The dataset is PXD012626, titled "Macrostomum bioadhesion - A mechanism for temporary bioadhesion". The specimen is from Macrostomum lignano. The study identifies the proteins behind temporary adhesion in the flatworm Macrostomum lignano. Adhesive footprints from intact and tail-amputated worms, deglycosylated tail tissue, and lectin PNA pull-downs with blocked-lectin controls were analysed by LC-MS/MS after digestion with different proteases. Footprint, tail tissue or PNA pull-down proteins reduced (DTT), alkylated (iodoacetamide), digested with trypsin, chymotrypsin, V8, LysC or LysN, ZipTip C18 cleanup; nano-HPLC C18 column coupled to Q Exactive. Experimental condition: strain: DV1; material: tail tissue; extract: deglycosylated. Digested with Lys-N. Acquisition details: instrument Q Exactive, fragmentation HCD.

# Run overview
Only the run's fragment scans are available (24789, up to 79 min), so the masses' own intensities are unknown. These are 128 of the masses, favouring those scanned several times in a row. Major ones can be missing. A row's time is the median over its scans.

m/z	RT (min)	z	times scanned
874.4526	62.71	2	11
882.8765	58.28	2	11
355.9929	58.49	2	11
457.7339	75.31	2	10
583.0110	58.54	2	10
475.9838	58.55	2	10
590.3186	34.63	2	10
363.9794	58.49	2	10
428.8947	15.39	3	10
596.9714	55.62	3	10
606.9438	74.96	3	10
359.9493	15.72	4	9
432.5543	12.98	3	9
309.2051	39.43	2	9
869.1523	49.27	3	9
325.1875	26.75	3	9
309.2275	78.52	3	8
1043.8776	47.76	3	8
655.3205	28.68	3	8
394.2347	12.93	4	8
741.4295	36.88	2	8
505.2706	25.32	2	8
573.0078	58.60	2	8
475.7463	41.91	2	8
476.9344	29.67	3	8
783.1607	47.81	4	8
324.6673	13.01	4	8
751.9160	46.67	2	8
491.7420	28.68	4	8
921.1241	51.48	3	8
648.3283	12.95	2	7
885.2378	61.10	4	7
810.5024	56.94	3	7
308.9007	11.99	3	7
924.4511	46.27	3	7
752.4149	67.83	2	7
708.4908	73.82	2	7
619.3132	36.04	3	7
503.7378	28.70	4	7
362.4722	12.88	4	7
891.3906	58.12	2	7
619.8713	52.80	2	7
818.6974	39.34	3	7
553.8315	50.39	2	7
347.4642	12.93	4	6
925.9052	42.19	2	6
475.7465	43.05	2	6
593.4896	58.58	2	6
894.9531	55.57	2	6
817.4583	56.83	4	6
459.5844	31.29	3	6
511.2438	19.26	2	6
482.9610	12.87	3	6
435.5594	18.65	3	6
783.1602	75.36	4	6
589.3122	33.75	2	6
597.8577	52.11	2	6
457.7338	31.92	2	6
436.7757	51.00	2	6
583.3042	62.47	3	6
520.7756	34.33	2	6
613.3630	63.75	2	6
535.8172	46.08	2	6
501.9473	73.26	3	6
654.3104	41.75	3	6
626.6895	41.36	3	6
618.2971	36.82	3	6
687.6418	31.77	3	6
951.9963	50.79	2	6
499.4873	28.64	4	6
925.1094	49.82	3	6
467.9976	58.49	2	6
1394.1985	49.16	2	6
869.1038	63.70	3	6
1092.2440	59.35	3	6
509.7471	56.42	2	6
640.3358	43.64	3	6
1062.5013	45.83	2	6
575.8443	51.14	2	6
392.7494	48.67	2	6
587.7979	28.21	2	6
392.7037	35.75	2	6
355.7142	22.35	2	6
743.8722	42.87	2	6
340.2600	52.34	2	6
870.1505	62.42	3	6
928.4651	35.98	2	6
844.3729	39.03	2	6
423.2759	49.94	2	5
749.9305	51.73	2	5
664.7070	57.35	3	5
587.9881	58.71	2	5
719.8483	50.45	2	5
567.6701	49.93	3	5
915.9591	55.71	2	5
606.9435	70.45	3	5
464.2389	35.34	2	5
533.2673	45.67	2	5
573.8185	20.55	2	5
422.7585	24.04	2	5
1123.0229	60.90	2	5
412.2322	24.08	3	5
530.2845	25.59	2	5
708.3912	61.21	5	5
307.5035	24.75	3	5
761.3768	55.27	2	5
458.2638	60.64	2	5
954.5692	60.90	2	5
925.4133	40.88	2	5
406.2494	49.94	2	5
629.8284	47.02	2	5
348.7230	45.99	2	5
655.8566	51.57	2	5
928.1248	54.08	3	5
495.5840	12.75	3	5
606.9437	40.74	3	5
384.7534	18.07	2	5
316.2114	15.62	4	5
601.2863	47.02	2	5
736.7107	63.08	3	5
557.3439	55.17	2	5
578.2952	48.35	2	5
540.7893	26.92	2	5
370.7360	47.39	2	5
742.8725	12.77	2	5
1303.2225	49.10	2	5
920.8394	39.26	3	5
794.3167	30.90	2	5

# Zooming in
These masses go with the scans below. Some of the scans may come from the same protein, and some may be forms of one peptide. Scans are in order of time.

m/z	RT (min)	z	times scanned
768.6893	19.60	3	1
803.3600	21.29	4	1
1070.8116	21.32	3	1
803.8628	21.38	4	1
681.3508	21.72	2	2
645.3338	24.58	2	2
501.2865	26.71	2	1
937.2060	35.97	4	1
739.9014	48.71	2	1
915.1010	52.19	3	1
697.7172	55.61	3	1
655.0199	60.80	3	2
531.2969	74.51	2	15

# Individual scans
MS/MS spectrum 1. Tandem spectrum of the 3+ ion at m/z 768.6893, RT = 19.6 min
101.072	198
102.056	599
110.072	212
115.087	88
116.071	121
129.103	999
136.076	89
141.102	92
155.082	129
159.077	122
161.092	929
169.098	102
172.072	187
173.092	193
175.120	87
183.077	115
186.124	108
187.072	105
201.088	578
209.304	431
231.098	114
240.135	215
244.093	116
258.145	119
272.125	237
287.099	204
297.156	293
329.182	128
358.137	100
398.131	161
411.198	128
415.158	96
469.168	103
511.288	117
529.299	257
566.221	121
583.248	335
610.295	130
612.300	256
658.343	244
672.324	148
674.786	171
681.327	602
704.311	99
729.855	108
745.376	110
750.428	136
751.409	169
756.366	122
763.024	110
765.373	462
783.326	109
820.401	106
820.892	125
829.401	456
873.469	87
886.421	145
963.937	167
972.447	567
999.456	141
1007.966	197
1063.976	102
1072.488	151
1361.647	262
Likeliest peptide: KEATVESKTEEEPAQNGDAEAA
Certainty: 0.99
Competing matches: nothing close
From: Uncharacterized protein (BOX15_Mlig021163g1, A0A267E1M5)
Interpreted peaks:
- y2, 161.092
- b2, 258.145
- b3, 329.182
- b5, 529.299
- b6, 658.343
- b7, 745.376
- b8, 873.469
- b12, 1361.647
- b12^2+, 681.327
- b13^2+, 729.855
- b14^2+, 765.373
- b15^2+, 829.401
- b16^2+, 886.421
- b18^2+, 972.447
- b19^2+, 1007.966
- b20^2+, 1072.488
- y3-H2O, 272.125
- b2-H2O, 240.135
- b5-H2O, 511.288
- b12-H2O^2+, 672.324
- b14-H2O^2+, 756.366
- b15-H2O^2+, 820.401
- b15-NH3^2+, 820.892
- b18-NH3^2+, 963.937
- b19-NH3^2+, 999.456
- b20-NH3^2+, 1063.976
- int. PA-CO, 141.102
- int. AT-H2O, 155.082
- int. DA-CO, 159.077
- int. PA, 169.098
- int. NG, 172.072
- int. AT, 173.092
- int. EA-H2O, 183.077
- int. DA, 187.072
- int. EA, 201.088
- int. TE, 231.098
- int. GDA, 244.093
- int. NGD, 287.099
- int. PAQ, 297.156
- int. NGDA, 358.137
- int. PAQN, 411.198
- int. QNGD, 415.158
- int. PAQNGD, 583.248
- Q immonium, 101.072
- E immonium, 102.056

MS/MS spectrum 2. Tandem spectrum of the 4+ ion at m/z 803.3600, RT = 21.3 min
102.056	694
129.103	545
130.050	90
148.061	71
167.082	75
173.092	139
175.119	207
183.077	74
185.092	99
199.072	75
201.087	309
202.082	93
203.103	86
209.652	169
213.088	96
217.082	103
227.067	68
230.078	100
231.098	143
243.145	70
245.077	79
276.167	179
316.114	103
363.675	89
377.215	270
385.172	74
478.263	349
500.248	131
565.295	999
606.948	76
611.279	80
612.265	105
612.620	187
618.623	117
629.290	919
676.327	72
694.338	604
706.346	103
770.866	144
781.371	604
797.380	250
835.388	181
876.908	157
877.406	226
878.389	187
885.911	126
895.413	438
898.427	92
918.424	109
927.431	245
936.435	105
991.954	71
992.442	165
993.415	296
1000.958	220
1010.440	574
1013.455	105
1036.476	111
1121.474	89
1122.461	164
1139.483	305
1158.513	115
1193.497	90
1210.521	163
Likeliest peptide: KNGEAEPATDNGKVEETTEAEDNSESTTTR
Certainty: 0.99
Competing matches: nothing close
From: Uncharacterized protein (BOX15_Mlig021163g1, A0A267E1M5)
Interpreted peaks:
- y1, 175.119
- y2, 276.167
- y3, 377.215
- y4, 478.263
- y5, 565.295
- y6, 694.338
- y7, 781.371
- y8, 895.413
- y9, 1010.440
- y10, 1139.483
- y11, 1210.521
- b2, 243.145
- b5, 500.248
- b6, 629.290
- b7^2+, 363.675
- b8, 797.380
- b9, 898.427
- b10, 1013.455
- b14^2+, 706.346
- b15^2+, 770.866
- b16^2+, 835.388
- b17^2+, 885.911
- b18^2+, 936.435
- b19^2+, 1000.958
- b20^2+, 1036.476
- b22^2+, 1158.513
- y6-H2O, 676.327
- y8-H2O, 877.406
- y8-NH3, 878.389
- y9-NH3, 993.415
- y10-H2O, 1121.474
- y10-NH3, 1122.461
- y11-NH3, 1193.497
- b6-H2O, 611.279
- b6-NH3, 612.265
- b17-H2O^2+, 876.908
- b18-H2O^2+, 927.431
- b19-H2O^2+, 991.954
- int. AT, 173.092
- int. EA-H2O, 183.077
- int. TT-H2O, 185.092
- int. TD-H2O, 199.072
- int. EA, 201.087
- int. NS, 202.082
- int. TT, 203.103
- int. ET-H2O, 213.088
- int. TD, 217.082
- int. ED-H2O, 227.067
- int. DN, 230.078
- int. ET, 231.098
- int. ED, 245.077
- int. AED, 316.114
- int. PATD, 385.172
- E immonium, 102.056

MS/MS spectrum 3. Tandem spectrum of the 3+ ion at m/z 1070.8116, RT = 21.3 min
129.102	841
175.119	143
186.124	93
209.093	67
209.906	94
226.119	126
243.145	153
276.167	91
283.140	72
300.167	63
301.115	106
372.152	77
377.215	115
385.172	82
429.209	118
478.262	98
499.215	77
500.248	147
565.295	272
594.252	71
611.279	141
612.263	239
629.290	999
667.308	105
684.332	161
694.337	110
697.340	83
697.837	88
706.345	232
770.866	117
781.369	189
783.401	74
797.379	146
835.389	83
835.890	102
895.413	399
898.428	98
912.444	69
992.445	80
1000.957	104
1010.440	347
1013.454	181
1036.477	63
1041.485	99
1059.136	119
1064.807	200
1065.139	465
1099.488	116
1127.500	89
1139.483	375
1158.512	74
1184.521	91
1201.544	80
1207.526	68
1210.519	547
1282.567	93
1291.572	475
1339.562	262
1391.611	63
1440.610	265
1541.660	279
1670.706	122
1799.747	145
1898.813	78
The same neutral mass as scan 2, at another charge and at about the same time. Shared peaks include that scan's y4, y5, y6, y7, y8, y9, y10 and y11.
Likeliest peptide: KNGEAEPATDNGKVEETTEAEDNSESTTTR
Certainty: 0.99
Competing matches: nothing close
From: Uncharacterized protein (BOX15_Mlig021163g1, A0A267E1M5)
Interpreted peaks:
- y1, 175.119
- y2, 276.167
- y3, 377.215
- y4, 478.262
- y5, 565.295
- y6, 694.337
- y7, 781.369
- y8, 895.413
- y9, 1010.440
- y10, 1139.483
- y11, 1210.519
- y12, 1339.562
- y13, 1440.610
- y14, 1541.660
- y15, 1670.706
- y16, 1799.747
- y17, 1898.813
- y20^2+, 1099.488
- y22^2+, 1207.526
- y24^2+, 1291.572
- y26^2+, 1391.611
- b2, 243.145
- b3, 300.167
- b4, 429.209
- b5, 500.248
- b6, 629.290
- b8, 797.379
- b9, 898.428
- b10, 1013.454
- b11, 1127.500
- b12, 1184.521
- b14^2+, 706.345
- b15^2+, 770.866
- b16^2+, 835.389
- b19^2+, 1000.957
- b20^2+, 1036.477
- b22^2+, 1158.512
- y24-H2O^2+, 1282.567
- b2-NH3, 226.119
- b3-NH3, 283.140
- b6-H2O, 611.279
- b6-NH3, 612.263
- b14-H2O^2+, 697.340
- b14-NH3^2+, 697.837
- parent-H2O^3+, 1064.807
- parent-NH3^3+, 1065.139
- int. GK, 186.124
- int. NGE, 301.115
- int. NGEA, 372.152
- int. PATD, 385.172
- int. PATDN, 499.215
- b16^2+ 13C, 835.890

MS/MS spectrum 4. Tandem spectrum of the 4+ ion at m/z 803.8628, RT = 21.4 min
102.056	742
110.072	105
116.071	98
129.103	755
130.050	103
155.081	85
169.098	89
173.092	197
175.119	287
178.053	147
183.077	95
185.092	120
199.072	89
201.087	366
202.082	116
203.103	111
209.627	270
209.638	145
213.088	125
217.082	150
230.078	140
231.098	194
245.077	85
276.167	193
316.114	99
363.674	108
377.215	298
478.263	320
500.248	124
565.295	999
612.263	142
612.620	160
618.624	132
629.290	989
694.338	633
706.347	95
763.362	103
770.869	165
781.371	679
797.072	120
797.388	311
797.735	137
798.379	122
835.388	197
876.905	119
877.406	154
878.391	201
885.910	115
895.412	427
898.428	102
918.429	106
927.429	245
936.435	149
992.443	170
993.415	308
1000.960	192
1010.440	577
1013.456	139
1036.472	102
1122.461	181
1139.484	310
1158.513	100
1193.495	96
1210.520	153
Likeliest peptide: KNGEAEPATDNGKVEETTEAEDNSESTTTR picked at isotope +2
Certainty: 0.99
Competing matches: nothing close
From: Uncharacterized protein (BOX15_Mlig021163g1, A0A267E1M5)
Interpreted peaks:
- y1, 175.119
- y2, 276.167
- y3, 377.215
- y4, 478.263
- y5, 565.295
- y6, 694.338
- y7, 781.371
- y8, 895.412
- y9, 1010.440
- y10, 1139.484
- y11, 1210.520
- b5, 500.248
- b6, 629.290
- b7^2+, 363.674
- b8, 797.388
- b9, 898.428
- b10, 1013.456
- b14^2+, 706.347
- b15^2+, 770.869
- b16^2+, 835.388
- b17^2+, 885.910
- b18^2+, 936.435
- b19^2+, 1000.960
- b20^2+, 1036.472
- b22^2+, 1158.513
- y7-H2O, 763.362
- y8-H2O, 877.406
- y8-NH3, 878.391
- y9-NH3, 993.415
- y10-NH3, 1122.461
- y11-NH3, 1193.495
- b6-NH3, 612.263
- b17-H2O^2+, 876.905
- b18-H2O^2+, 927.429
- int. AT-H2O, 155.081
- int. PA, 169.098
- int. AT, 173.092
- int. EA-H2O, 183.077
- int. TT-H2O, 185.092
- int. TD-H2O, 199.072
- int. EA, 201.087
- int. NS, 202.082
- int. TT, 203.103
- int. ET-H2O, 213.088
- int. TD, 217.082
- int. DN, 230.078
- int. ET, 231.098
- int. ED, 245.077
- int. AED, 316.114
- E immonium, 102.056

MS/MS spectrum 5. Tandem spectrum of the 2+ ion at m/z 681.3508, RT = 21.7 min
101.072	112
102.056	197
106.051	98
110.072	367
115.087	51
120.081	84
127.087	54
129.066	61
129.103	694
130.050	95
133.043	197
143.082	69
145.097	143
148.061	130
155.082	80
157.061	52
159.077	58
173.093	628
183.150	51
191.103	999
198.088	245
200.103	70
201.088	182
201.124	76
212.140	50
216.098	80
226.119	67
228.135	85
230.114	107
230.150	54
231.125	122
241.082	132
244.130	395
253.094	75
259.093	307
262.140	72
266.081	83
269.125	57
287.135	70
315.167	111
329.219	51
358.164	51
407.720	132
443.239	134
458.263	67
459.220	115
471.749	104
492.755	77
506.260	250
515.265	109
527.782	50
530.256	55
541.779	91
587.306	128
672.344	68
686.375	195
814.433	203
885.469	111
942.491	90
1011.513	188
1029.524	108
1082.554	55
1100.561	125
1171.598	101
Likeliest peptide: KTVEEVQAGSAATA
Certainty: 0.99
Competing matches: nothing close
From: Uncharacterized protein (BOX15_Mlig021163g1, A0A267E1M5)
Interpreted peaks:
- y2, 191.103
- y3, 262.140
- b2, 230.150
- b3, 329.219
- b4, 458.263
- b5, 587.306
- b6, 686.375
- b7, 814.433
- b7^2+, 407.720
- b8, 885.469
- b8^2+, 443.239
- b9, 942.491
- b9^2+, 471.749
- b10, 1029.524
- b10^2+, 515.265
- b11, 1100.561
- b12, 1171.598
- y2-H2O, 173.093
- y3-H2O, 244.130
- y4-H2O, 315.167
- y6-H2O, 459.220
- y7-H2O, 530.256
- b2-H2O, 212.140
- b10-H2O, 1011.513
- b10-H2O^2+, 506.260
- b11-H2O, 1082.554
- b11-H2O^2+, 541.779
- parent-H2O^2+, 672.344
- int. AA-CO, 115.087
- int. AG, 129.066
- int. AA, 143.082
- int. SA, 159.077
- int. AGS-H2O, 198.088
- int. QA, 200.103
- int. TV, 201.124
- int. AGS, 216.098
- int. VQ, 228.135
- int. SAA, 230.114
- int. EE-H2O, 241.082
- int. EE, 259.093
- int. AGSA, 287.135
- int. VEE, 358.164
- Q immonium, 101.072
- E immonium, 102.056

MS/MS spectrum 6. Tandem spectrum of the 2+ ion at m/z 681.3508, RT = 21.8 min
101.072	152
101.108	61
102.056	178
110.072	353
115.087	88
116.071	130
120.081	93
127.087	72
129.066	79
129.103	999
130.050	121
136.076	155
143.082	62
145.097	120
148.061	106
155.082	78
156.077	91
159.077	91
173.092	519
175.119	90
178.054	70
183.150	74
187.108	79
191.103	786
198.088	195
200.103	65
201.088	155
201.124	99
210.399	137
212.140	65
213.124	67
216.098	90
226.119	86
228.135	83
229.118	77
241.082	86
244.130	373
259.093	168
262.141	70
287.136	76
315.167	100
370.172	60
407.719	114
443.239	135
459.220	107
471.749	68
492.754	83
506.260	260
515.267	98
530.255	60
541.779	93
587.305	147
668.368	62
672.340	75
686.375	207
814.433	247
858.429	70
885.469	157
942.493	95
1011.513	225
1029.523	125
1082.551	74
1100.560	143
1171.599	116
The same precursor as scan 5 and at about the same time. The peaks in common include that scan's b9, b9^2+, b10, b10^2+, b11, b12, y2 and y3.
Likeliest peptide: KTVEEVQAGSAATA
Certainty: 0.99
Competing matches: nothing close
From: Uncharacterized protein (BOX15_Mlig021163g1, A0A267E1M5)
Interpreted peaks:
- y2, 191.103
- y3, 262.141
- b5, 587.305
- b6, 686.375
- b7, 814.433
- b7^2+, 407.719
- b8, 885.469
- b8^2+, 443.239
- b9, 942.493
- b9^2+, 471.749
- b10, 1029.523
- b10^2+, 515.267
- b11, 1100.560
- b12, 1171.599
- y2-H2O, 173.092
- y3-H2O, 244.130
- y4-H2O, 315.167
- y6-H2O, 459.220
- y7-H2O, 530.255
- b2-H2O, 212.140
- b2-NH3, 213.124
- b6-H2O, 668.368
- b10-H2O, 1011.513
- b10-H2O^2+, 506.260
- b11-H2O, 1082.551
- b11-H2O^2+, 541.779
- a1, 101.108
- parent-H2O^2+, 672.340
- int. AA-CO, 115.087
- int. AG, 129.066
- int. AA, 143.082
- int. SA, 159.077
- int. AGS-H2O, 198.088
- int. QA, 200.103
- int. TV, 201.124
- int. AGS, 216.098
- int. VQ, 228.135
- int. VE, 229.118
- int. EE-H2O, 241.082
- int. EE, 259.093
- int. AGSA, 287.136
- Q immonium, 101.072
- E immonium, 102.056

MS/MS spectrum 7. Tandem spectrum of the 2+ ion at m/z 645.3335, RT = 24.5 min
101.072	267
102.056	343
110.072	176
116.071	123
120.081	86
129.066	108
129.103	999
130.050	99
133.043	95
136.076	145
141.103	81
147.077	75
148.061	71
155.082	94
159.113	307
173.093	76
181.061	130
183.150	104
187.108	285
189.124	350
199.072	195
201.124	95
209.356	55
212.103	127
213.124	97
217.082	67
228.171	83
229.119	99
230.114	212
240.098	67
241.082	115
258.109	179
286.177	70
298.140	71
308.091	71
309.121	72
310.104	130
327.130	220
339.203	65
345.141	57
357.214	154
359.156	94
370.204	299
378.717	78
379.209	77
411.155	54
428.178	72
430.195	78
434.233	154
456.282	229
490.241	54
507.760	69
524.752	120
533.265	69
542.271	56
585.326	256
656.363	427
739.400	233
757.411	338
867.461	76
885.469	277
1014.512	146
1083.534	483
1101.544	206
Likeliest peptide: KVEVEATQESVA
Certainty: 0.99
Competing matches: nothing close
From: Uncharacterized protein (BOX15_Mlig021163g1, A0A267E1M5)
Interpreted peaks:
- y2, 189.124
- b2, 228.171
- b3, 357.214
- b4, 456.282
- b5, 585.326
- b6, 656.363
- b7, 757.411
- b7^2+, 379.209
- b8, 885.469
- b9, 1014.512
- b9^2+, 507.760
- b10, 1101.544
- b3-H2O, 339.203
- b7-H2O, 739.400
- b7-H2O^2+, 370.204
- b8-H2O, 867.461
- b8-H2O^2+, 434.233
- b10-H2O, 1083.534
- b10-H2O^2+, 542.271
- int. QES-H2O, 327.130
- int. QES, 345.141
- int. TQE, 359.156
- int. EATQ, 430.195
- Q immonium, 101.072
- E immonium, 102.056

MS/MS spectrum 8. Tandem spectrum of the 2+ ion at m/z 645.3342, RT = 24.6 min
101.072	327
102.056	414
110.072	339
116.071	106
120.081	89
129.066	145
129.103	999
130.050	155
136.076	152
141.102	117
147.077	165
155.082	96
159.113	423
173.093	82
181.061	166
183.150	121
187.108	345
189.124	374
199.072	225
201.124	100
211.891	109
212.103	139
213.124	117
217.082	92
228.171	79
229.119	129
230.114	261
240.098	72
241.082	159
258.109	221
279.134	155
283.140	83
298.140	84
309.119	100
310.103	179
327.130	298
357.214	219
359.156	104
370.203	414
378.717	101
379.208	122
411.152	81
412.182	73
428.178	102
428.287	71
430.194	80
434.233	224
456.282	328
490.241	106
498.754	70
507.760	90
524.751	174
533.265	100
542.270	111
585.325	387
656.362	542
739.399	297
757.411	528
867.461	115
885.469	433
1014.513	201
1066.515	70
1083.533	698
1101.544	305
The same precursor as scan 7 and at about the same time. Shared peaks include that scan's b6, b7, b7^2+, b8, b9, b9^2+, b10 and y2.
Likeliest peptide: KVEVEATQESVA
Certainty: 0.99
Competing matches: nothing close
From: Uncharacterized protein (BOX15_Mlig021163g1, A0A267E1M5)
Interpreted peaks:
- y2, 189.124
- b2, 228.171
- b3, 357.214
- b4, 456.282
- b5, 585.325
- b6, 656.362
- b7, 757.411
- b7^2+, 379.208
- b8, 885.469
- b9, 1014.513
- b9^2+, 507.760
- b10, 1101.544
- b7-H2O, 739.399
- b7-H2O^2+, 370.203
- b8-H2O, 867.461
- b8-H2O^2+, 434.233
- b9-H2O^2+, 498.754
- b10-H2O, 1083.533
- b10-H2O^2+, 542.270
- a4, 428.287
- int. AT-H2O, 155.082
- int. SV-CO, 159.113
- int. AT, 173.093
- int. SV, 187.108
- int. ES-H2O, 199.072
- int. VE-CO, 201.124
- int. TQ-H2O, 212.103
- int. ES, 217.082
- int. VE, 229.119
- int. TQ, 230.114
- int. QE-H2O, 240.098
- int. QE, 258.109
- int. TQE, 359.156
- int. EATQ, 430.194
- Q immonium, 101.072
- E immonium, 102.056

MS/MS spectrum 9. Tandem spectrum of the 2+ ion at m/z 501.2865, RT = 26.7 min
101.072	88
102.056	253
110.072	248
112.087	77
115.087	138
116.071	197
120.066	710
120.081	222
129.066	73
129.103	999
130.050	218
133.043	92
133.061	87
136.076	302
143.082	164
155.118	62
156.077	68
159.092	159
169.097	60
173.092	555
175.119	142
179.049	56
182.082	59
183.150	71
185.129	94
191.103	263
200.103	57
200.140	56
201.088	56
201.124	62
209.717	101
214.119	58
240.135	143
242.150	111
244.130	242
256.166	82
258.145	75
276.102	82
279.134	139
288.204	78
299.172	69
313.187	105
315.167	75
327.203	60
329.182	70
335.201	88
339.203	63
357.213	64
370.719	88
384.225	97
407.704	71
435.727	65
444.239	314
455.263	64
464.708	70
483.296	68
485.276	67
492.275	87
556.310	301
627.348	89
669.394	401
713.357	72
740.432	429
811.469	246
Likeliest peptide: KEVGAALAAAT
Certainty: 0.99
Competing matches: nothing close
From: 3-hydroxyacyl-CoA dehydrogenase type-2 (A0A1I8GUQ5)
Interpreted peaks:
- y1, 120.066
- y2, 191.103
- b2, 258.145
- b3, 357.213
- b5, 485.276
- b6, 556.310
- b7, 669.394
- b7^2+, 335.201
- b8, 740.432
- b8^2+, 370.719
- b9, 811.469
- y1-H2O, 102.056
- y2-H2O, 173.092
- y3-H2O, 244.130
- y4-H2O, 315.167
- y8-H2O, 627.348
- b2-H2O, 240.135
- b3-H2O, 339.203
- parent-H2O^2+, 492.275
- int. GA-CO, 101.072
- int. AA-CO, 115.087
- int. GA, 129.066
- int. AA, 143.082
- int. AL, 185.129
- int. GAA, 200.103
- int. AAA, 214.119
- int. AAL, 256.166
- int. VGAA, 299.172
- int. GAAL, 313.187
- int. AALA, 327.203

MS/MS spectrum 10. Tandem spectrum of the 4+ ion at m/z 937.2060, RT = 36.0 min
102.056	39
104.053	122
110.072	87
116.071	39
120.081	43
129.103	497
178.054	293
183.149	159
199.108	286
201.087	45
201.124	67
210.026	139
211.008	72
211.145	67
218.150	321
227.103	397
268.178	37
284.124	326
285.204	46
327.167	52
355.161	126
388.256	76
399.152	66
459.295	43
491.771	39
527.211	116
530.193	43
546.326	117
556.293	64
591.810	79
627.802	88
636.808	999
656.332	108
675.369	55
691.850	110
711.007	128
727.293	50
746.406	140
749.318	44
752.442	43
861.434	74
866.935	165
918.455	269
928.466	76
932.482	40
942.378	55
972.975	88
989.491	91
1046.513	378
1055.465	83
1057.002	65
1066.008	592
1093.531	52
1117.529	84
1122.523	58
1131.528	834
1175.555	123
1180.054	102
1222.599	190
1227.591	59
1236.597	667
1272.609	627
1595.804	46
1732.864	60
Likeliest peptide: KRPAAEVTEEAEAGGVHPDADMPLPEGAGDAESAGIKA picked at isotope +2
Certainty: 0.99
Competing matches: nothing close
From: Uncharacterized protein (BOX15_Mlig021163g1, A0A267E1M5)
Interpreted peaks:
- y2, 218.150
- y4, 388.256
- y5, 459.295
- y6, 546.326
- y7, 675.369
- y8, 746.406
- y9, 861.434
- y10, 918.455
- y11, 989.491
- y12, 1046.513
- y13, 1175.555
- y14, 1272.609
- y14^2+, 636.808
- b2, 285.204
- b7, 752.442
- b9^2+, 491.771
- b10^2+, 556.293
- b11^2+, 591.810
- b12^2+, 656.332
- b13^2+, 691.850
- b16, 1595.804
- b17, 1732.864
- b17^2+, 866.935
- b19^2+, 972.975
- b21^2+, 1066.008
- b21^3+, 711.007
- b22^2+, 1131.528
- b23^2+, 1180.054
- b24^2+, 1236.597
- y2-NH3, 201.124
- y14-H2O^2+, 627.802
- b2-NH3, 268.178
- b21-H2O^2+, 1057.002
- b22-H2O^2+, 1122.523
- b24-H2O^2+, 1227.591
- int. PL-CO, 183.149
- int. PE-CO, 199.108
- int. AE, 201.087
- int. PL, 211.145
- int. PE, 227.103
- int. PDA, 284.124
- int. PEGA, 355.161
- int. PDAD, 399.152
- int. PEGAGD, 527.211
- int. PDADM, 530.193
- E immonium, 102.056
- M immonium, 104.053
- H immonium, 110.072

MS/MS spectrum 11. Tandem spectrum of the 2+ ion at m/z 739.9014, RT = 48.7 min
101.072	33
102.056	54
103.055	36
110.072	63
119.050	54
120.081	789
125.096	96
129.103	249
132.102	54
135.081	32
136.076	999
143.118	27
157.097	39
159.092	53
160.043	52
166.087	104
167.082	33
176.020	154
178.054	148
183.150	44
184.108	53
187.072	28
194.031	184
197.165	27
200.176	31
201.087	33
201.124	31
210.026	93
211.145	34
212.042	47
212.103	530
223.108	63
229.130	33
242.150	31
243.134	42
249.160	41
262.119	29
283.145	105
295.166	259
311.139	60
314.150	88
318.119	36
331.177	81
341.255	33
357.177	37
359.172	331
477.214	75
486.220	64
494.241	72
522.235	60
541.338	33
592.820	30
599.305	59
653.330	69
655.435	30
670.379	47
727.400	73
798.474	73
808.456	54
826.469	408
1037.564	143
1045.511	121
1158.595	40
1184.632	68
Likeliest peptide: KVIEAEGVPNFYI
Certainty: 0.99
Competing matches: nothing close
From: Eukaryotic translation initiation factor 3 subunit C (A0A1I8GSS6)
Interpreted peaks:
- y1, 132.102
- y2, 295.166
- y5, 653.330
- b3, 341.255
- b5, 541.338
- b6, 670.379
- b7, 727.400
- b8, 826.469
- b10, 1037.564
- b11, 1184.632
- b11^2+, 592.820
- b2-NH3, 211.145
- b8-H2O, 808.456
- a2, 200.176
- a8, 798.474
- int. GV-CO, 129.103
- int. GV, 157.097
- int. PN-CO, 184.108
- int. EG, 187.072
- int. EA, 201.087
- int. PN, 212.103
- int. IE, 243.134
- int. NF, 262.119
- int. FY-CO, 283.145
- int. FY, 311.139
- int. AEGV, 357.177
- int. PNF, 359.172
- int. PNFY, 522.235
- E immonium, 102.056
- F immonium, 120.081
- Y immonium, 136.076

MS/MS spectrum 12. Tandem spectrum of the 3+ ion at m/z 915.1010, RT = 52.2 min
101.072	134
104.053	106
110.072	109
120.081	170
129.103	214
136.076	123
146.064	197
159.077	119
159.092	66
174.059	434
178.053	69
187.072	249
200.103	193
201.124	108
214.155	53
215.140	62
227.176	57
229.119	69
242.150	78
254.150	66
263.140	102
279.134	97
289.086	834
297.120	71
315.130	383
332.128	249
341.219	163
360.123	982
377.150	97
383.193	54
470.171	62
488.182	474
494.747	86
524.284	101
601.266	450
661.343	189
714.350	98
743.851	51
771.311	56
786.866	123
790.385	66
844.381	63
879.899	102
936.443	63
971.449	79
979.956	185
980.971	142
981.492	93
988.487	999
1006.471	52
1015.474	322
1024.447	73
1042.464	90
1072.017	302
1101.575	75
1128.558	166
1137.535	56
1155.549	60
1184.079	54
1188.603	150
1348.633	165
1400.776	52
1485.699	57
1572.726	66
Likeliest peptide: [+42.0106]-MDAQLLASLADSHC[+57.0215]SIPTEHSRVY
Certainty: 0.99
Competing matches: nothing close
From: Ubiquitin carboxyl-terminal hydrolase (BOX15_Mlig008614g1, A0A267GB86)
Interpreted peaks:
- y4, 524.284
- y5, 661.343
- y6, 790.385
- y8, 988.487
- y8^2+, 494.747
- y9, 1101.575
- y10, 1188.603
- y11, 1348.633
- y12, 1485.699
- y13, 1572.726
- y13^2+, 786.866
- y14^2+, 844.381
- y15^2+, 879.899
- y16^2+, 936.443
- y17^2+, 979.956
- y18^2+, 1015.474
- y19^2+, 1072.017
- y20^2+, 1128.558
- b1, 174.059
- b2, 289.086
- b3, 360.123
- b4, 488.182
- b5, 601.266
- b6, 714.350
- y2-H2O, 263.140
- y18-H2O^2+, 1006.471
- y21-NH3^2+, 1184.079
- b4-H2O, 470.171
- a1, 146.064
- a3, 332.128
- int. AS, 159.077
- int. DA, 187.072
- int. AQ, 200.103
- int. SL, 201.124
- int. QL-CO, 214.155
- int. LL, 227.176
- int. QL, 242.150
- int. DAQ, 315.130
- Q immonium, 101.072
- M immonium, 104.053
- H immonium, 110.072
- Y immonium, 136.076

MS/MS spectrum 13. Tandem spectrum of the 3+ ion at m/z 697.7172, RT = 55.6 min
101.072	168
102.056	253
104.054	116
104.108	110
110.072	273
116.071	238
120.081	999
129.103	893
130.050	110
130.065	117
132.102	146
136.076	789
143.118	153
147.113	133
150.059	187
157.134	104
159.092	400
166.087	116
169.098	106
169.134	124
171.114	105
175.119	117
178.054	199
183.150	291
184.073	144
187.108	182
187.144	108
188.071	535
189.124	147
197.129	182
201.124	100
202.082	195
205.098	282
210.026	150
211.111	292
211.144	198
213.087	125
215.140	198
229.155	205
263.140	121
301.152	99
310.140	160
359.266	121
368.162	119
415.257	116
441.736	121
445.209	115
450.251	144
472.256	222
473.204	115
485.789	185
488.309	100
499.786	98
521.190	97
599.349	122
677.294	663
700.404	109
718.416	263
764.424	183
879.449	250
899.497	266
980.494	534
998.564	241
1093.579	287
Likeliest peptide: KKINDVSNVLTDFEELVK
Certainty: 0.99
Competing matches: nothing close
From: Eukaryotic translation initiation factor 3 subunit C (A0A1I8GSS6)
Interpreted peaks:
- y1, 147.113
- y3, 359.266
- y4, 488.309
- y6, 764.424
- y7, 879.449
- y8, 980.494
- y9, 1093.579
- b2^2+, 129.103
- b5, 599.349
- b8, 899.497
- b8^2+, 450.251
- b9, 998.564
- b9^2+, 499.786
- y2-NH3, 229.155
- b8-NH3^2+, 441.736
- int. VSN, 301.152
- int. DFEE, 521.190
- E immonium, 102.056
- F immonium, 120.081

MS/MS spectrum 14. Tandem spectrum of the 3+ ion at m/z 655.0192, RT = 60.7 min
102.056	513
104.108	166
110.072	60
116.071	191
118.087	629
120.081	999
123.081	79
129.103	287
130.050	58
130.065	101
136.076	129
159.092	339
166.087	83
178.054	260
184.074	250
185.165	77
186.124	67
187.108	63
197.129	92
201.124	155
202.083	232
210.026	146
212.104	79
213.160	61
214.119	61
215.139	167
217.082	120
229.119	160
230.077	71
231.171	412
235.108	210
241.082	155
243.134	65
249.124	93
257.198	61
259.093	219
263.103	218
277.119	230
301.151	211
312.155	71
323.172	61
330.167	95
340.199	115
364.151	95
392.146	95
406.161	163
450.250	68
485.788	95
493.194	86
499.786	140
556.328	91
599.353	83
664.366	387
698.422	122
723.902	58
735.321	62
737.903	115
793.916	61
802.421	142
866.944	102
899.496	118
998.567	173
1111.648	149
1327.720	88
Relative to scan 13, the neutral mass is about 128.09 Da lighter. The peaks in common include scan 13's b2^2+, b5, b8, b8^2+, b9 and b9^2+. Shifted by that mass: that scan's y3 to 231.171 (y2 here).
Likeliest peptide: KKINDVSNVLTDFEELV
Certainty: 0.99
Competing matches: nothing close
From: Eukaryotic translation initiation factor 3 subunit C (A0A1I8GSS6)
Interpreted peaks:
- y1, 118.087
- y2, 231.171
- b2, 257.198
- b2^2+, 129.103
- b5, 599.353
- b6, 698.422
- b8, 899.496
- b8^2+, 450.250
- b9, 998.567
- b9^2+, 499.786
- b10, 1111.648
- b10^2+, 556.328
- b12, 1327.720
- b12^2+, 664.366
- b13^2+, 737.903
- b14^2+, 802.421
- b15^2+, 866.944
- y2-H2O, 213.160
- int. SN-H2O, 184.074
- int. NV-CO, 186.124
- int. VS, 187.108
- int. LT-H2O, 197.129
- int. SN, 202.083
- int. NV, 214.119
- int. LT, 215.139
- int. TD, 217.082
- int. ND, 230.077
- int. DF-CO, 235.108
- int. EE-H2O, 241.082
- int. EL, 243.134
- int. FE-CO, 249.124
- int. EE, 259.093
- int. DF, 263.103
- int. FE, 277.119
- int. VSN, 301.151
- int. LTD-H2O, 312.155
- int. LTD, 330.167
- int. TDF, 364.151
- int. DFE, 392.146
- int. FEE, 406.161
- int. TDFE, 493.194
- E immonium, 102.056
- F immonium, 120.081

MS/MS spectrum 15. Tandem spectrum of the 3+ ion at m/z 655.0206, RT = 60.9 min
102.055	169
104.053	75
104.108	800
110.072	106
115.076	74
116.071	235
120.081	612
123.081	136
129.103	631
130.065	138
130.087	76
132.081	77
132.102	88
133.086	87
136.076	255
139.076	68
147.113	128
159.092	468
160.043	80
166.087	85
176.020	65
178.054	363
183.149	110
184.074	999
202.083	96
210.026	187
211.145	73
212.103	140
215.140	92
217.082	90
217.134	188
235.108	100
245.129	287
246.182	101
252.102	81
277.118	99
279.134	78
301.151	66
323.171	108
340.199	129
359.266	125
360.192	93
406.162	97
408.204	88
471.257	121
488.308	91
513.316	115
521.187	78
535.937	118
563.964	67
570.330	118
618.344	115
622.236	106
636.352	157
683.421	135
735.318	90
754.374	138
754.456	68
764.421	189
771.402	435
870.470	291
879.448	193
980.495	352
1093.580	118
Compared with scan 13, the neutral mass is about 128.09 Da lighter. Recurring here: that scan's y1, y3, y4, y6, y7, y8 and y9. Moved by the same mass: that scan's b5 to 471.257 (b4 here), b8 to 771.402 (b7 here), b9 to 870.470 (b8 here).
Likeliest peptide: KINDVSNVLTDFEELVK
Certainty: 0.99
Competing matches: nothing close
From: Eukaryotic translation initiation factor 3 subunit C (A0A1I8GSS6)
Interpreted peaks:
- y1, 147.113
- y2, 246.182
- y3, 359.266
- y4, 488.308
- y6, 764.421
- y7, 879.448
- y8, 980.495
- y9, 1093.580
- b4, 471.257
- b5, 570.330
- b7, 771.402
- b8, 870.470
- y1-H2O, 129.103
- y1-NH3, 130.087
- b7-NH3, 754.374
- int. VSN, 301.151
- int. FEE, 406.162
- int. DFEE, 521.187
- E immonium, 102.055
- F immonium, 120.081

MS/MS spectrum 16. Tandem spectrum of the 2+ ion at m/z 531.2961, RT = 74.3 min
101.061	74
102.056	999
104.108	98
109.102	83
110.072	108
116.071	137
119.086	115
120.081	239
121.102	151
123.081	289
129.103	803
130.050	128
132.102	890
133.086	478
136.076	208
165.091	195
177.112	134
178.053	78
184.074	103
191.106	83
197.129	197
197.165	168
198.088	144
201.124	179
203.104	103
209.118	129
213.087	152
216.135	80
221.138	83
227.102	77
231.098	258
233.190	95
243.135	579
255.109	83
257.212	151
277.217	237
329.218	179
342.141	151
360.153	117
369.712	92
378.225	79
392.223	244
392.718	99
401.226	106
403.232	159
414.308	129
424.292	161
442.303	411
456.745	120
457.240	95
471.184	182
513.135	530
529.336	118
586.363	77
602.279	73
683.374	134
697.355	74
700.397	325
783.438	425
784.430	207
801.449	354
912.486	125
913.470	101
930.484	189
Likeliest peptide: unassigned

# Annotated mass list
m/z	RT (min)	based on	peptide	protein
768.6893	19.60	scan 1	KEATVESKTEEEPAQNGDAEAA	Uncharacterized protein (A0A267E1M5)
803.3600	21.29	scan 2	KNGEAEPATDNGKVEETTEAEDNSESTTTR	Uncharacterized protein (A0A267E1M5)
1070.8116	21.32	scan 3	KNGEAEPATDNGKVEETTEAEDNSESTTTR	Uncharacterized protein (A0A267E1M5)
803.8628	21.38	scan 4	KNGEAEPATDNGKVEETTEAEDNSESTTTR picked at isotope +2	Uncharacterized protein (A0A267E1M5)
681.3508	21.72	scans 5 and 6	KTVEEVQAGSAATA	Uncharacterized protein (A0A267E1M5)
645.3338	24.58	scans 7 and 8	KVEVEATQESVA	Uncharacterized protein (A0A267E1M5)
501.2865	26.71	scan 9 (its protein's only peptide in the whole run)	KEVGAALAAAT	3-hydroxyacyl-CoA dehydrogenase type-2 (A0A1I8GUQ5) (rests on one peptide)
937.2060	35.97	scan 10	KRPAAEVTEEAEAGGVHPDADMPLPEGAGDAESAGIKA picked at isotope +2	Uncharacterized protein (A0A267E1M5)
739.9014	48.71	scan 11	KVIEAEGVPNFYI	Eukaryotic translation initiation factor 3 subunit C (A0A1I8GSS6)
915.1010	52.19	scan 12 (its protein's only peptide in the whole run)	[+42.0106]-MDAQLLASLADSHC[+57.0215]SIPTEHSRVY	Ubiquitin carboxyl-terminal hydrolase (A0A267GB86) (rests on one peptide)
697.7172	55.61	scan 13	KKINDVSNVLTDFEELVK	Eukaryotic translation initiation factor 3 subunit C (A0A1I8GSS6)
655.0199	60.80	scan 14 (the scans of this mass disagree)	KKINDVSNVLTDFEELV	Eukaryotic translation initiation factor 3 subunit C (A0A1I8GSS6)
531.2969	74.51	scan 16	unlabelled	-

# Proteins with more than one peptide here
- Scans 1, 2, 3, 4, 5, 6, 7, 8 and 10: 5 peptides of Uncharacterized protein (BOX15_Mlig021163g1, A0A267E1M5). These scans cover residues 31-42, 47-98 and 116-167 of its 167 residues.
- Scans 11, 13, 14 and 15: 4 peptides of Eukaryotic translation initiation factor 3 subunit C (A0A1I8GSS6). These scans cover residues 85-102 and 109-121 of its 923 residues.